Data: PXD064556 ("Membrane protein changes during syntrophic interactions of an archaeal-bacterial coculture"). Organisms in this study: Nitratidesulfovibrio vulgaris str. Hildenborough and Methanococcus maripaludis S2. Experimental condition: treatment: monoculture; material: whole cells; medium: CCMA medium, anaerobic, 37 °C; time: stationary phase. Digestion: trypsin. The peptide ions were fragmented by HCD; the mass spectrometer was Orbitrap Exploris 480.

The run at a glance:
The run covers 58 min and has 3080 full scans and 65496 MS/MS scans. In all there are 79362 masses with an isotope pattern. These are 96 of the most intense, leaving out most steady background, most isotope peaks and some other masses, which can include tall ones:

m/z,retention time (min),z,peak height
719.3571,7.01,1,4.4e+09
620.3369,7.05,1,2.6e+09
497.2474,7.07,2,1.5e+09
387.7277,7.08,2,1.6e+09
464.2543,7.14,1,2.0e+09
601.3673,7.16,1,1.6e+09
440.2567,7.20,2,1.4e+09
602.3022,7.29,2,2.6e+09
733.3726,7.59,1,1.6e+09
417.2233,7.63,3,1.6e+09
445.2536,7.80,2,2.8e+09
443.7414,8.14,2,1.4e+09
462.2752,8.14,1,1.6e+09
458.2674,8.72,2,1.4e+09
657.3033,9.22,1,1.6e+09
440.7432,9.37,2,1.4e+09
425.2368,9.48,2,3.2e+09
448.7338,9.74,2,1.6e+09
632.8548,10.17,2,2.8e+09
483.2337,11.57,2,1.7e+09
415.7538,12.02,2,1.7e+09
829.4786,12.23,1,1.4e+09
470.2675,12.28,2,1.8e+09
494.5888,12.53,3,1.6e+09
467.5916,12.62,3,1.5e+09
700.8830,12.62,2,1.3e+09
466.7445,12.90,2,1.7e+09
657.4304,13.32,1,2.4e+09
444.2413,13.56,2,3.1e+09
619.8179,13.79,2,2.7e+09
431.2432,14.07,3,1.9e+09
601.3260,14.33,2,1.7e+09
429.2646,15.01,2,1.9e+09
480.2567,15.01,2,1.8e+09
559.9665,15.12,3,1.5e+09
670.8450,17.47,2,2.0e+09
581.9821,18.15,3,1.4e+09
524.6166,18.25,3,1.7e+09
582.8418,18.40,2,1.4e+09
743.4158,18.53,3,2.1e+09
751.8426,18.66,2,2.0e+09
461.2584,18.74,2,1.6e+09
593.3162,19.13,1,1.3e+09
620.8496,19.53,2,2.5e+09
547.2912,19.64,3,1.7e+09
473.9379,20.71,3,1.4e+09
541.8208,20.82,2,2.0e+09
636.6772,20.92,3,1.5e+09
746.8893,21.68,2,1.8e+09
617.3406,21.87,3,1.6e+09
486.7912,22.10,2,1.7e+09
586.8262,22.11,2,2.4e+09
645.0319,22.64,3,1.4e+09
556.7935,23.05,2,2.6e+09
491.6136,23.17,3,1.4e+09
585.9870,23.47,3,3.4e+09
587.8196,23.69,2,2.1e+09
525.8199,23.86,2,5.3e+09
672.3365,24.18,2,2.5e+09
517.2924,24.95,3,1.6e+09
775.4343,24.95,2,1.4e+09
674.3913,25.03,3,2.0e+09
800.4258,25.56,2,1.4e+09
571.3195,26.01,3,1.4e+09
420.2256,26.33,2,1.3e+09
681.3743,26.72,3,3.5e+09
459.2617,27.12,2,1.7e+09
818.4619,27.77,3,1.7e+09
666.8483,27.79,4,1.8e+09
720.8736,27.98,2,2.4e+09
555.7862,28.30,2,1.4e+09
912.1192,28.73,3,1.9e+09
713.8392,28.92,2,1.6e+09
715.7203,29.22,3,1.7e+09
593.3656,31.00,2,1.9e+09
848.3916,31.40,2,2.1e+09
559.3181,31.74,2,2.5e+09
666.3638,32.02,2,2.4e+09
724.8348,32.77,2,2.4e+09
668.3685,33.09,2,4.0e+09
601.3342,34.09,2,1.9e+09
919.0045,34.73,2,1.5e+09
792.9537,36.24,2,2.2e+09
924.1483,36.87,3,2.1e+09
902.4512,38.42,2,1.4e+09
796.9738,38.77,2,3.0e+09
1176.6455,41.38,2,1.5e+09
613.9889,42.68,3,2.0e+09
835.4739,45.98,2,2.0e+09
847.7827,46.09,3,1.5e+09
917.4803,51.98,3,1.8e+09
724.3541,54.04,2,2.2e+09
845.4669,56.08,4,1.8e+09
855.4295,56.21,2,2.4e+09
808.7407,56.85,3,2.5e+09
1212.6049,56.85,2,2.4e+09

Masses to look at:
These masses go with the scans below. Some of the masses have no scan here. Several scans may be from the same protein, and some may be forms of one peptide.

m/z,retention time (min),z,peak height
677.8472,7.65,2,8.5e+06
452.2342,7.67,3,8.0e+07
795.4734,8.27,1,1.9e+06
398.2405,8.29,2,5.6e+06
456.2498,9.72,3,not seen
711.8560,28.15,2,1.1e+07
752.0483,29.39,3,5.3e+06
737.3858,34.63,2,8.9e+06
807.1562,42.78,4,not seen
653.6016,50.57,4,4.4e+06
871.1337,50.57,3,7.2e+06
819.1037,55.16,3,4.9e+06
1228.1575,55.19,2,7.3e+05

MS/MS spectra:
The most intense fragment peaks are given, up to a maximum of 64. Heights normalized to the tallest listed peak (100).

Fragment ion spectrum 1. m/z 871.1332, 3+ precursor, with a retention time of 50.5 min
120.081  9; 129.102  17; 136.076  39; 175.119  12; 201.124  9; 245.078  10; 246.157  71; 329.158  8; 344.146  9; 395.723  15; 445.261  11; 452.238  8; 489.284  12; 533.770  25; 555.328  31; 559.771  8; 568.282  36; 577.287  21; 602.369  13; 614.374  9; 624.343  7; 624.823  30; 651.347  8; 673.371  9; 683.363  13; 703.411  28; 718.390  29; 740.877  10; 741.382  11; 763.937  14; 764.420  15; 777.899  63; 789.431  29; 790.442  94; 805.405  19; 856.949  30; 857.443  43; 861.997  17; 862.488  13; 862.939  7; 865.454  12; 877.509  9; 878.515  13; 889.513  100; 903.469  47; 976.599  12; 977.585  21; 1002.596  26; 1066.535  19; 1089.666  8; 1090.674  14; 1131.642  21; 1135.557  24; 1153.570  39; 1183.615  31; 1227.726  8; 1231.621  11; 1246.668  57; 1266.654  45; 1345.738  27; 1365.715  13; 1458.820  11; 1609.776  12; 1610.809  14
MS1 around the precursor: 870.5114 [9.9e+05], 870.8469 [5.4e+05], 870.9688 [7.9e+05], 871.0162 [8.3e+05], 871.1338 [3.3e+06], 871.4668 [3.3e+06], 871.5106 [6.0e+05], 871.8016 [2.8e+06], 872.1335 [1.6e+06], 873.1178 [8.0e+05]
Identified fragments: [(889.51, "y8"), (790.44, "y7"), (246.16, "y2"), (1246.67, "y11"), (903.47, "b8"), (1266.65, "b11"), (1153.57, "b10"), (136.08, "immonium Y"), (568.28, "b10-18(2+)"), (555.33, "b5"), (1183.62, "b21(2+)"), (624.82, "b11-18(2+)"), (789.43, "b7"), (718.39, "b6"), (703.41, "y6"), (1345.74, "y12"), (1002.60, "y9"), (533.77, "b9(2+)"), (1135.56, "b10-18"), (1131.64, "y10"), (577.29, "b10(2+)"), (1066.54, "b9"), (805.41, "b14(2+)"), (395.72, "y7(2+)"), (764.42, "y14-18(2+)"), (1365.72, "b12"), (602.37, "y5"), (683.36, "b12(2+)"), (175.12, "y1"), (489.28, "y4"), (865.45, "precursor-17(3+)"), (1609.78, "b14"), (445.26, "y8(2+)"), (1458.82, "y13"), (741.38, "b13(2+)+i"), (245.08, "internal DE"), (740.88, "b13(2+)"), (673.37, "y12(2+)"), (201.12, "internal SL"), (344.15, "internal VDE"), (452.24, "b8(2+)"), (329.16, "b3")]
Ranked matches:
- RGDLIYANYSLVDEIVSTIKDAR [confident]

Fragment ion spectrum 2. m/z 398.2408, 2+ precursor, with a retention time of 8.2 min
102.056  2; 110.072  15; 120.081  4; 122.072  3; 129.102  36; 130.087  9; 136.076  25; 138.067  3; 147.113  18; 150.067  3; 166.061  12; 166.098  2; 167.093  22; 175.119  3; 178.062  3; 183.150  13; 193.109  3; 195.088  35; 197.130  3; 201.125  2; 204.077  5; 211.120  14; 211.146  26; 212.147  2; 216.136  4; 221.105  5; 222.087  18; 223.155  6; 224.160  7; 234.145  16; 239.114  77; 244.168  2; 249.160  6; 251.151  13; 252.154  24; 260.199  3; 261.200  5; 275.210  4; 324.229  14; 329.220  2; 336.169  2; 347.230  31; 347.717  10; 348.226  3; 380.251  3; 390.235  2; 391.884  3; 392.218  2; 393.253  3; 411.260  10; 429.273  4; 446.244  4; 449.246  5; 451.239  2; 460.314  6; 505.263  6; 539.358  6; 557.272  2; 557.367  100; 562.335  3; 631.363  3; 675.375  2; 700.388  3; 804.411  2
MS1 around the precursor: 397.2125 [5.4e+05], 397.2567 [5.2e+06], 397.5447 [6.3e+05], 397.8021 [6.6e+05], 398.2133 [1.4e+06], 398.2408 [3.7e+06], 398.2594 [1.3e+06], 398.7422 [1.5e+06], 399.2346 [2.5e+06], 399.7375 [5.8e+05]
Identified fragments: [(557.37, "y5"), (239.11, "b2"), (129.10, "y1-18"), (347.23, "y3"), (211.15, "internal PI"), (147.11, "y1"), (234.15, "y2"), (110.07, "immonium H"), (324.23, "internal PIL"), (211.12, "a2"), (183.15, "internal PI-28"), (411.26, "internal PILS"), (347.72, "y6(2+)"), (130.09, "y1-17"), (539.36, "y5-18"), (460.31, "y4"), (221.11, "b2-18"), (216.14, "y2-18"), (631.36, "b6-18"), (562.34, "b5"), (329.22, "y3-18"), (336.17, "b3"), (212.15, "internal PI+i"), (201.13, "internal LS")]
Ranked matches:
- THPILSK [confident]

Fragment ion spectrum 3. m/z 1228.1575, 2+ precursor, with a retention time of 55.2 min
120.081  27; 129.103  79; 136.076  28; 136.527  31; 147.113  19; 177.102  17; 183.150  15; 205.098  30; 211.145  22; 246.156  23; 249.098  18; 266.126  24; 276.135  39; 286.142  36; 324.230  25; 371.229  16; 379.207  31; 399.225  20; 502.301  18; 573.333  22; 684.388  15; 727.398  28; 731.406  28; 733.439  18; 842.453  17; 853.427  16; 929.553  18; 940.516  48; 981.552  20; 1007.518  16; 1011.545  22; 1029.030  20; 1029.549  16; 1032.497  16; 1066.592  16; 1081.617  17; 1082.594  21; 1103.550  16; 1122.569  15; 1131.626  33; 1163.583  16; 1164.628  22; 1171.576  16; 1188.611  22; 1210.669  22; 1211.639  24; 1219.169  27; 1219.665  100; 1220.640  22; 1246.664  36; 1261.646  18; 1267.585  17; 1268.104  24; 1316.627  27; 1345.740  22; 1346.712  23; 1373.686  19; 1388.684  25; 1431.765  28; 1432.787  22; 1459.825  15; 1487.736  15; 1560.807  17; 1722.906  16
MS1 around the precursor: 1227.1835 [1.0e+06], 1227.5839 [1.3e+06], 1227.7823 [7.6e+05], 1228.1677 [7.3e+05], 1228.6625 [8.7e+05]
Against scan 1, this peptide measures about 156.08 Da lighter. Recurring here: scan 1's y2, y10, y11 and y12.
Identified fragments: [(1246.66, "y11"), (286.14, "b3"), (1131.63, "y10"), (136.08, "immonium Y"), (246.16, "y2"), (1345.74, "y12"), (399.23, "b4"), (1029.03, "y18(2+)"), (371.23, "a4")]
Ranked matches:
- GDLIYANYSLVDEIVSTIKDAR [probable]

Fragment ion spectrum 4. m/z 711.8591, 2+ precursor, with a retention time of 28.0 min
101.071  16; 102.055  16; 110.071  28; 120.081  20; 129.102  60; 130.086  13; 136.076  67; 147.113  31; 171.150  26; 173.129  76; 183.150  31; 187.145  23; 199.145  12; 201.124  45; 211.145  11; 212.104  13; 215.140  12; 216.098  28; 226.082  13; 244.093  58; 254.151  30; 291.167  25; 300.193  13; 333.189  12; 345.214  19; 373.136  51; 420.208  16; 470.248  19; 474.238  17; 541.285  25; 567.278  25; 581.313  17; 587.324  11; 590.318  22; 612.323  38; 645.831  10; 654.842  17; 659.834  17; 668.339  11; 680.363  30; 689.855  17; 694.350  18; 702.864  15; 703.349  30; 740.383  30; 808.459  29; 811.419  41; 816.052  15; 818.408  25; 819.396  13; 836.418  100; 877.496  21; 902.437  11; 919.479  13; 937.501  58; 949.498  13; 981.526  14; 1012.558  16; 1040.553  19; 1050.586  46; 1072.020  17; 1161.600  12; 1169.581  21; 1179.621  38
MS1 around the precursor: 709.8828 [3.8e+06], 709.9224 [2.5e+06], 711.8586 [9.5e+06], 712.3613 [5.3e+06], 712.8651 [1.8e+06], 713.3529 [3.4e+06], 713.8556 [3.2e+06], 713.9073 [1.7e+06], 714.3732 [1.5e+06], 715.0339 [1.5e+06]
Identified fragments: [(129.10, "y1-18"), (937.50, "y8"), (244.09, "b2"), (373.14, "b3"), (1050.59, "y9"), (1179.62, "y10"), (147.11, "y1"), (703.35, "precursor-17(2+)"), (680.36, "y6"), (808.46, "y7"), (216.10, "a2"), (567.28, "y5"), (291.17, "y3"), (590.32, "y10(2+)"), (120.08, "immonium F"), (581.31, "y10-18(2+)"), (654.84, "y11(2+)"), (102.06, "immonium E"), (420.21, "y4"), (130.09, "y1-17"), (226.08, "b2-18"), (645.83, "y11-18(2+)")]
Ranked matches:
- NEEIEKLFEGSK [confident]

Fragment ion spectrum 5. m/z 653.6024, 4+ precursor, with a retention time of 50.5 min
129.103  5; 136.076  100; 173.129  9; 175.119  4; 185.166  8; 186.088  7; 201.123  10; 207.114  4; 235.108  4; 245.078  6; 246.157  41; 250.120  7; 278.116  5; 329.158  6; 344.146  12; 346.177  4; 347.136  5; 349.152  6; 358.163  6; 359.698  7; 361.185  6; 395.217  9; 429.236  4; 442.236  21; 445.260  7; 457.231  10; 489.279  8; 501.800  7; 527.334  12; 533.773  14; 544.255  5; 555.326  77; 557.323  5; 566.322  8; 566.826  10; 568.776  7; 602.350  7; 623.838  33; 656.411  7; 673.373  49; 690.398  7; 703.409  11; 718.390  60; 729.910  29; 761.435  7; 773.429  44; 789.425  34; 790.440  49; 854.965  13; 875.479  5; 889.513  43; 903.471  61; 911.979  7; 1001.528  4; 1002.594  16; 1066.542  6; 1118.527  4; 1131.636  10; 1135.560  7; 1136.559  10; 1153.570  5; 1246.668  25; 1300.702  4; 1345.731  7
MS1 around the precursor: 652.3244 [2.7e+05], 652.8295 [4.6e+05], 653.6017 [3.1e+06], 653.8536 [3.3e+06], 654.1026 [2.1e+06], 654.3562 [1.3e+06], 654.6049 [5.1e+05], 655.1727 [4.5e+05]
Same neutral mass as scan 1, in a different charge state and at about the same time. Recurring here: scan 1's y7, y8, y8(2+), y9, y10, y11, y12 and y12(2+).
Identified fragments: [(136.08, "immonium Y"), (555.33, "b5"), (903.47, "b8"), (718.39, "b6"), (790.44, "y7"), (673.37, "y12(2+)"), (773.43, "y14(2+)"), (889.51, "y8"), (246.16, "y2"), (789.43, "b7"), (623.84, "y11(2+)"), (729.91, "y13(2+)"), (1246.67, "y11"), (442.24, "b4"), (1002.59, "y9"), (533.77, "b9(2+)"), (854.97, "y15(2+)"), (344.15, "internal VDE"), (527.33, "a5"), (703.41, "y6"), (1136.56, "b10-18+i"), (457.23, "internal LVDE"), (1131.64, "y10"), (566.83, "y10(2+)+i"), (201.12, "internal SL"), (173.13, "internal SL-28"), (395.22, "b7(2+)"), (566.32, "y10(2+)"), (489.28, "y4"), (690.40, "a6"), (186.09, "internal AN"), (1135.56, "b10-18"), (250.12, "internal NY-28"), (445.26, "y8(2+)"), (1345.73, "y12"), (359.70, "b6(2+)"), (911.98, "y16(2+)"), (568.78, "b10-17(2+)"), (761.44, "a7"), (501.80, "y9(2+)"), (245.08, "internal DE"), (1066.54, "b9"), (329.16, "b3"), (358.16, "internal DEI"), (349.15, "internal YAN"), (361.19, "y3"), (557.32, "y10-18(2+)"), (1153.57, "b10"), (278.12, "internal NY"), (875.48, "a8"), (207.11, "internal YA-28"), (175.12, "y1"), (235.11, "internal YA"), (429.24, "internal EIVS")]
Ranked matches:
- RGDLIYANYSLVDEIVSTIKDAR [confident]

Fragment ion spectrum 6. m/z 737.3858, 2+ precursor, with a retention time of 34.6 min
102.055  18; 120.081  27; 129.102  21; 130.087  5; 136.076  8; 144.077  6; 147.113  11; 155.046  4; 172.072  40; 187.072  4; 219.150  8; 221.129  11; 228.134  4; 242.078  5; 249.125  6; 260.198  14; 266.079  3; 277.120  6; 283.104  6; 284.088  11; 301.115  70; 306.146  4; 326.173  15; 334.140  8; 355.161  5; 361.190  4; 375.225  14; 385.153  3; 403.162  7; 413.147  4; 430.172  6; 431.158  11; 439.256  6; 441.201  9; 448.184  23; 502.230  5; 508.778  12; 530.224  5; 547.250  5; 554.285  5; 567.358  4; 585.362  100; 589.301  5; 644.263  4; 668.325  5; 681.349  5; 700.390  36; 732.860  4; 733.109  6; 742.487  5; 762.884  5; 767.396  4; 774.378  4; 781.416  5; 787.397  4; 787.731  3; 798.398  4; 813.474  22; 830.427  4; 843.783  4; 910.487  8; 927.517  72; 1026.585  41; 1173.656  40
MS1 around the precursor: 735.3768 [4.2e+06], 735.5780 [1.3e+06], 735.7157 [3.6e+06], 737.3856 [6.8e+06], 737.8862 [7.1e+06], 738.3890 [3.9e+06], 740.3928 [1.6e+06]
Identified fragments: [(585.36, "y5"), (927.52, "y8"), (301.12, "b3"), (1026.59, "y9"), (172.07, "b2"), (1173.66, "y10"), (700.39, "y6"), (120.08, "immonium F"), (448.18, "b4"), (813.47, "y7"), (129.10, "y1-18"), (102.06, "immonium E"), (326.17, "internal IDP"), (375.23, "y3"), (260.20, "y2"), (284.09, "b3-17"), (431.16, "b4-17"), (147.11, "y1"), (441.20, "internal DPID"), (334.14, "internal GEF"), (910.49, "y8-17"), (249.13, "internal EF-28"), (430.17, "b4-18"), (283.10, "b3-18"), (277.12, "internal EF"), (439.26, "internal IDPI"), (144.08, "a2"), (130.09, "y1-17"), (530.22, "b5-17"), (547.25, "b5"), (155.05, "b2-17"), (644.26, "b6-17"), (228.13, "internal NI"), (361.19, "internal FVN"), (774.38, "b7"), (187.07, "internal GE")]
Ranked matches:
- NGEFVNIDPIDLK [confident]

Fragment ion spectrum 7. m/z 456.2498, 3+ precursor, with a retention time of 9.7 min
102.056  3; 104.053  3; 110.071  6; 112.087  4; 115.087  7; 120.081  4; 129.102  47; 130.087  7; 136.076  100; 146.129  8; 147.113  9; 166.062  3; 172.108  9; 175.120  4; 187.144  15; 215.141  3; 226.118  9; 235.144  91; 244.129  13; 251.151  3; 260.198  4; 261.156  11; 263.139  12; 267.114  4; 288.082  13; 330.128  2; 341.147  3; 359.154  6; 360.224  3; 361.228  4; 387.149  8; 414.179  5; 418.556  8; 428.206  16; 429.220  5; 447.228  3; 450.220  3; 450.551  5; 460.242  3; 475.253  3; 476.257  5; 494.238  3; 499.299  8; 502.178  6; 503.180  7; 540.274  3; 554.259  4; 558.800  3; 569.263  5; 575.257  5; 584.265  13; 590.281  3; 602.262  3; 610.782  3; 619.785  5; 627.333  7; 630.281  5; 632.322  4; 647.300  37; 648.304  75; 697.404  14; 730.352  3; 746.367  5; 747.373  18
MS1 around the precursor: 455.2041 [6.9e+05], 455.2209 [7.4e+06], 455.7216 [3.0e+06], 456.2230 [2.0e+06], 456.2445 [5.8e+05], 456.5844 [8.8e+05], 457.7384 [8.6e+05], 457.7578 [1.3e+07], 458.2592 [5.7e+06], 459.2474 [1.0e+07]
Identified fragments: [(129.10, "y1-18"), (147.11, "y1"), (418.56, "y10(3+)"), (627.33, "y10(2+)"), (130.09, "y1-17"), (110.07, "immonium H"), (260.20, "y2"), (632.32, "y5"), (494.24, "b4"), (102.06, "immonium E"), (251.15, "b2"), (558.80, "y9(2+)")]
Ranked matches:
- IHENLKENEIK [probable]

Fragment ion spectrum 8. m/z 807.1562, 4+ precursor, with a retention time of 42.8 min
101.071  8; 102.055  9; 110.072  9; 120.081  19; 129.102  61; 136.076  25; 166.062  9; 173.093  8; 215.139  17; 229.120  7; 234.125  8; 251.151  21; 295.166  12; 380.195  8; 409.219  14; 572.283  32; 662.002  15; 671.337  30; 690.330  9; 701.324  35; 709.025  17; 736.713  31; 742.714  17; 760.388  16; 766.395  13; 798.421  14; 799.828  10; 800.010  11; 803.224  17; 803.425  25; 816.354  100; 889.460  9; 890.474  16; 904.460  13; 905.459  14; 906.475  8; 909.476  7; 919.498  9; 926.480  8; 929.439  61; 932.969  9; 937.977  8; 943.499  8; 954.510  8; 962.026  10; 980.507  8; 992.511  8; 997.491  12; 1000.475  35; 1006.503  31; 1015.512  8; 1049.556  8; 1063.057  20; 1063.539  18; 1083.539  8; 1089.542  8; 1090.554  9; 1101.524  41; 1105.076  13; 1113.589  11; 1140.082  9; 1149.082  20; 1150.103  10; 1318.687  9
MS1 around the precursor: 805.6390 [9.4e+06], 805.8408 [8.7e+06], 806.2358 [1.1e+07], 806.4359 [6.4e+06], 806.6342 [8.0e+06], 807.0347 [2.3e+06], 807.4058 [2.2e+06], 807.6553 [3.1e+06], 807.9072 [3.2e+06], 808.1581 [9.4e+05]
Identified fragments: [(816.35, "y6"), (929.44, "y7"), (1101.52, "y9"), (1000.48, "y8"), (701.32, "y5"), (572.28, "y4"), (1006.50, "b16(2+)"), (671.34, "b16(3+)"), (136.08, "immonium Y"), (251.15, "b2"), (1149.08, "b19(2+)"), (1063.06, "b17(2+)"), (120.08, "immonium F"), (709.03, "b17(3+)"), (742.71, "b18(3+)"), (215.14, "internal LT"), (409.22, "y3"), (766.40, "b19(3+)"), (997.49, "b16-18(2+)"), (1140.08, "b19-18(2+)"), (889.46, "b14(2+)"), (1090.55, "b9-18+i"), (932.97, "b15(2+)"), (102.06, "immonium E"), (110.07, "immonium H"), (1089.54, "b9-18"), (380.20, "b3"), (173.09, "internal TA"), (229.12, "internal LD")]
Ranked matches:
- IHENLKENEIKHYESFLTALDEYFSR [probable]

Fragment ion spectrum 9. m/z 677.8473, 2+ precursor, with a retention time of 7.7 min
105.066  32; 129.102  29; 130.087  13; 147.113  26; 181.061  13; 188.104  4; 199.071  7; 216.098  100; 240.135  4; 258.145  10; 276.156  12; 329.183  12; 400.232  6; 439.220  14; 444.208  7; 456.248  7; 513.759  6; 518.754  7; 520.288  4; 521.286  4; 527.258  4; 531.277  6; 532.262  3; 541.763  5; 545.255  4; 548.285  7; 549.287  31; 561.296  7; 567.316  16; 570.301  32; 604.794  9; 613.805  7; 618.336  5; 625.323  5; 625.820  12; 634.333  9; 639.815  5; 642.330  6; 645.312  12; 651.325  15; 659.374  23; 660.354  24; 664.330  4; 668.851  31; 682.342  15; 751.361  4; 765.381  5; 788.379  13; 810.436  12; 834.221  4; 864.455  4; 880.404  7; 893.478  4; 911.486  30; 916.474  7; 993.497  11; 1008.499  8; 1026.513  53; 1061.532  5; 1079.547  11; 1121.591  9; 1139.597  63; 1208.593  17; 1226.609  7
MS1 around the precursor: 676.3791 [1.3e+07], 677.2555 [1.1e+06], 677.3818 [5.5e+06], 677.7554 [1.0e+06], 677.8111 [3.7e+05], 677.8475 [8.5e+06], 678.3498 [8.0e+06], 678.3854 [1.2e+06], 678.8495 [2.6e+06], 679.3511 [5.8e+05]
Identified fragments: [(216.10, "b2"), (1139.60, "y9"), (1026.51, "y8"), (570.30, "y9(2+)"), (911.49, "y7"), (129.10, "y1-18"), (147.11, "y1"), (1208.59, "b10"), (567.32, "y4"), (682.34, "y5"), (439.22, "y3"), (130.09, "y1-17"), (788.38, "b7"), (276.16, "y2"), (810.44, "y6"), (625.82, "y10-17(2+)"), (329.18, "b3"), (1079.55, "b9"), (258.15, "y2-18"), (634.33, "y10(2+)"), (604.79, "b10(2+)"), (1121.59, "y9-18"), (1008.50, "y8-18"), (199.07, "b2-17"), (561.30, "y9-18(2+)"), (444.21, "b4"), (916.47, "b8"), (456.25, "y7(2+)"), (513.76, "y8(2+)"), (1061.53, "b9-18"), (625.32, "y10-18(2+)"), (893.48, "y7-18"), (545.26, "b5"), (664.33, "y5-18"), (188.10, "a2")]
Ranked matches:
- SQLDTKDKYEK [confident]

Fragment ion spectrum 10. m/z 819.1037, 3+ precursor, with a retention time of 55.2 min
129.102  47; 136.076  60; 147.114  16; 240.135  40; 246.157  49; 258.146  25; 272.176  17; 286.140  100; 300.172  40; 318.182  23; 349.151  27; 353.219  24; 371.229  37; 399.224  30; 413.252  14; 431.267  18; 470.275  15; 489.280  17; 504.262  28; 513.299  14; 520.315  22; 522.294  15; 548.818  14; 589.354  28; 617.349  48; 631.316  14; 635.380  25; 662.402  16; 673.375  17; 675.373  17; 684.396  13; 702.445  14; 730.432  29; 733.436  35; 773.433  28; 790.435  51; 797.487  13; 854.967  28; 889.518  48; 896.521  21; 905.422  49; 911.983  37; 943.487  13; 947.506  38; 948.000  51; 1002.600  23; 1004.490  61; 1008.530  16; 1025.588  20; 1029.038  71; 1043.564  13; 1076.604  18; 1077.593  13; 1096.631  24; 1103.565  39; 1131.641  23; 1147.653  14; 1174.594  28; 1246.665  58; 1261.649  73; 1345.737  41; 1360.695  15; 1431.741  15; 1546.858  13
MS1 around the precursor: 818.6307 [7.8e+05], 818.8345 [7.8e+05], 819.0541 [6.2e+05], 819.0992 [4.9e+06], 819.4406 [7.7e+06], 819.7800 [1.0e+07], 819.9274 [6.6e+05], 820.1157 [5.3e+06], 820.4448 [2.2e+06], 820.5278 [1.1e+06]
The same neutral mass as scan 3, at another charge and at about the same time. Shared peaks include scan 3's b3, b4, y2, y10, y11, y12 and y18(2+).
Identified fragments: [(286.14, "b3"), (1029.04, "y18(2+)"), (136.08, "immonium Y"), (1246.67, "y11"), (790.44, "y7"), (948.00, "y17(2+)+i"), (246.16, "y2"), (889.52, "y8"), (1345.74, "y12"), (947.51, "y17(2+)"), (371.23, "a4"), (911.98, "y16(2+)"), (399.22, "b4"), (854.97, "y15(2+)"), (773.43, "y14(2+)"), (349.15, "internal YAN"), (258.15, "a3"), (1002.60, "y9"), (1131.64, "y10"), (673.38, "y12(2+)"), (489.28, "y4")]
Ranked matches:
- GDLIYANYSLVDEIVSTIKDAR [confident]
Likely also present: QHLLGLAYQGLNADNLVIDFIK, charge 3, m/z 819.11; its peaks: y1 147.11, y4 522.29, y5 635.38, b6 662.40, b7 733.44, y9 1076.60

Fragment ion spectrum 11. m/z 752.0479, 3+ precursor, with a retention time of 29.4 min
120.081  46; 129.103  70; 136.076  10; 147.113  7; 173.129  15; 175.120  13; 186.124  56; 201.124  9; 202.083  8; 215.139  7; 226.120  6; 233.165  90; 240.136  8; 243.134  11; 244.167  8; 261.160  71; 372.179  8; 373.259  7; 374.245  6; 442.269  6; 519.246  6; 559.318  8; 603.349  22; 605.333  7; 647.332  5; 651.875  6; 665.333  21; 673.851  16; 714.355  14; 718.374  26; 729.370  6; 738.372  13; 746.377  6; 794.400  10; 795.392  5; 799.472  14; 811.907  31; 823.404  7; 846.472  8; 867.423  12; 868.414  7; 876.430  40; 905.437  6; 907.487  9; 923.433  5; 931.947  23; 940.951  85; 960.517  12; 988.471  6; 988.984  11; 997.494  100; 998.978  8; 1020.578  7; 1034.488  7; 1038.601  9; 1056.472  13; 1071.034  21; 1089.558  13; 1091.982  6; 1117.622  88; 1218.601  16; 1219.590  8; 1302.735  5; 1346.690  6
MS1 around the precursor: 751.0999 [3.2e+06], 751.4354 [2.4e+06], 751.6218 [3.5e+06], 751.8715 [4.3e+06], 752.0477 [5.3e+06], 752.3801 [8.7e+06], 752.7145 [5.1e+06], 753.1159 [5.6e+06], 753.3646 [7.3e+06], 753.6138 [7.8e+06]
Identified fragments: [(997.49, "y16(2+)"), (233.17, "a2"), (940.95, "y15(2+)"), (261.16, "b2"), (120.08, "immonium F"), (876.43, "y14(2+)"), (811.91, "y13(2+)"), (718.37, "y6"), (931.95, "y15-18(2+)"), (603.35, "y5"), (1071.03, "y17(2+)"), (665.33, "y11-17(2+)"), (1218.60, "y10"), (673.85, "y11(2+)"), (714.36, "y17(3+)"), (738.37, "y12(2+)"), (175.12, "y1"), (1089.56, "y9"), (960.52, "y8"), (867.42, "y14-18(2+)"), (988.98, "y16-17(2+)"), (243.13, "internal IE"), (846.47, "y7"), (372.18, "internal IEE"), (868.41, "b14-17(2+)"), (215.14, "internal IE-28"), (373.26, "y3"), (729.37, "y12-18(2+)"), (519.25, "internal FIEE"), (1346.69, "y11"), (374.25, "b3"), (746.38, "precursor-17(3+)")]
Ranked matches:
- LFIEEFEKEENKDTEVVR [possible]
- LFLEEFEKEENKDTEVVR [possible]

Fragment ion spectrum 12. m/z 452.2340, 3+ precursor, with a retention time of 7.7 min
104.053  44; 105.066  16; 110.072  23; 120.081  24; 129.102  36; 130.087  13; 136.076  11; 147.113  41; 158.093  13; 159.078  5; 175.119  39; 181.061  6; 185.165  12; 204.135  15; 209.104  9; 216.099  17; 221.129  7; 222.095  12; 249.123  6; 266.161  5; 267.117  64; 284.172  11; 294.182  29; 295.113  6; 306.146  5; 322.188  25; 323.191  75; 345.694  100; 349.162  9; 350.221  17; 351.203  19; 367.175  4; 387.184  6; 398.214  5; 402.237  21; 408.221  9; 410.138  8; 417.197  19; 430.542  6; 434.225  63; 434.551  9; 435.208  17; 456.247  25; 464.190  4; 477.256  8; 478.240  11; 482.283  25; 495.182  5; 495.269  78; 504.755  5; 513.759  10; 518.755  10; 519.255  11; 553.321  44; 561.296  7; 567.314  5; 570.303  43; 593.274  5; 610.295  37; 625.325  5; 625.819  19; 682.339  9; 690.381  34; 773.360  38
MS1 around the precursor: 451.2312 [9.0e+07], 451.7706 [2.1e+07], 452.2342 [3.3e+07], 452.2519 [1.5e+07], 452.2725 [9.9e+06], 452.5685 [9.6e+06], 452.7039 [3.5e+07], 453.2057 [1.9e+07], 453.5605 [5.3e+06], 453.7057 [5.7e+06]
The same neutral mass as scan 9, in a different charge state and at about the same time. Recurring here: that scan's b2, y1, y4, y5, y7(2+), y8(2+) and y9(2+).
Identified fragments: [(570.30, "y9(2+)"), (147.11, "y1"), (129.10, "y1-18"), (456.25, "y7(2+)"), (625.82, "y10-17(2+)"), (216.10, "b2"), (130.09, "y1-17"), (136.08, "immonium Y"), (513.76, "y8(2+)"), (682.34, "y5"), (561.30, "y9-18(2+)"), (567.31, "y4"), (625.33, "y10-18(2+)"), (504.76, "y8-18(2+)")]
Ranked matches:
- SQLDTKDKYEK [confident]
Likely also present: MYDPNHK, charge 2, m/z 452.70; its peaks: y2 284.17, b2 295.11, y3 398.21, b3 410.14, y4 495.27, y5 610.30, y6 773.36

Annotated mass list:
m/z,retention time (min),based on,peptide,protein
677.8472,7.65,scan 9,SQLDTKDKYEK,rqcH
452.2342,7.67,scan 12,SQLDTKDKYEK,rqcH
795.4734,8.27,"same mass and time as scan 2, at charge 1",THPILSK,rqcH
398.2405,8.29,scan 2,THPILSK,rqcH
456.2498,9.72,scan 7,IHENLKENEIK,rqcH
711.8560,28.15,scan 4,NEEIEKLFEGSK,rqcH
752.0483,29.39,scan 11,LFIEEFEKEENKDTEVVR (I or L uncertain),rqcH
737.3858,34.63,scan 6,NGEFVNIDPIDLK,rqcH
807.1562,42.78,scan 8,IHENLKENEIKHYESFLTALDEYFSR,rqcH
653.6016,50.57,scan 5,RGDLIYANYSLVDEIVSTIKDAR,rqcH
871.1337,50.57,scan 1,RGDLIYANYSLVDEIVSTIKDAR,rqcH
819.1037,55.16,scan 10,GDLIYANYSLVDEIVSTIKDAR,rqcH
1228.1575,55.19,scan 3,GDLIYANYSLVDEIVSTIKDAR,rqcH

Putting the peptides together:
- Scans 1, 2, 3, 4, 5, 6, 7, 8, 9, 10, 11 and 12: 9 peptides of Archaeal Rqc2 homolog aRqcH (rqcH, Q6LYG3). These scans cover residues 177-194, 225-236, 254-292, 319-329, 337-359 and 376-382 of its 680 residues.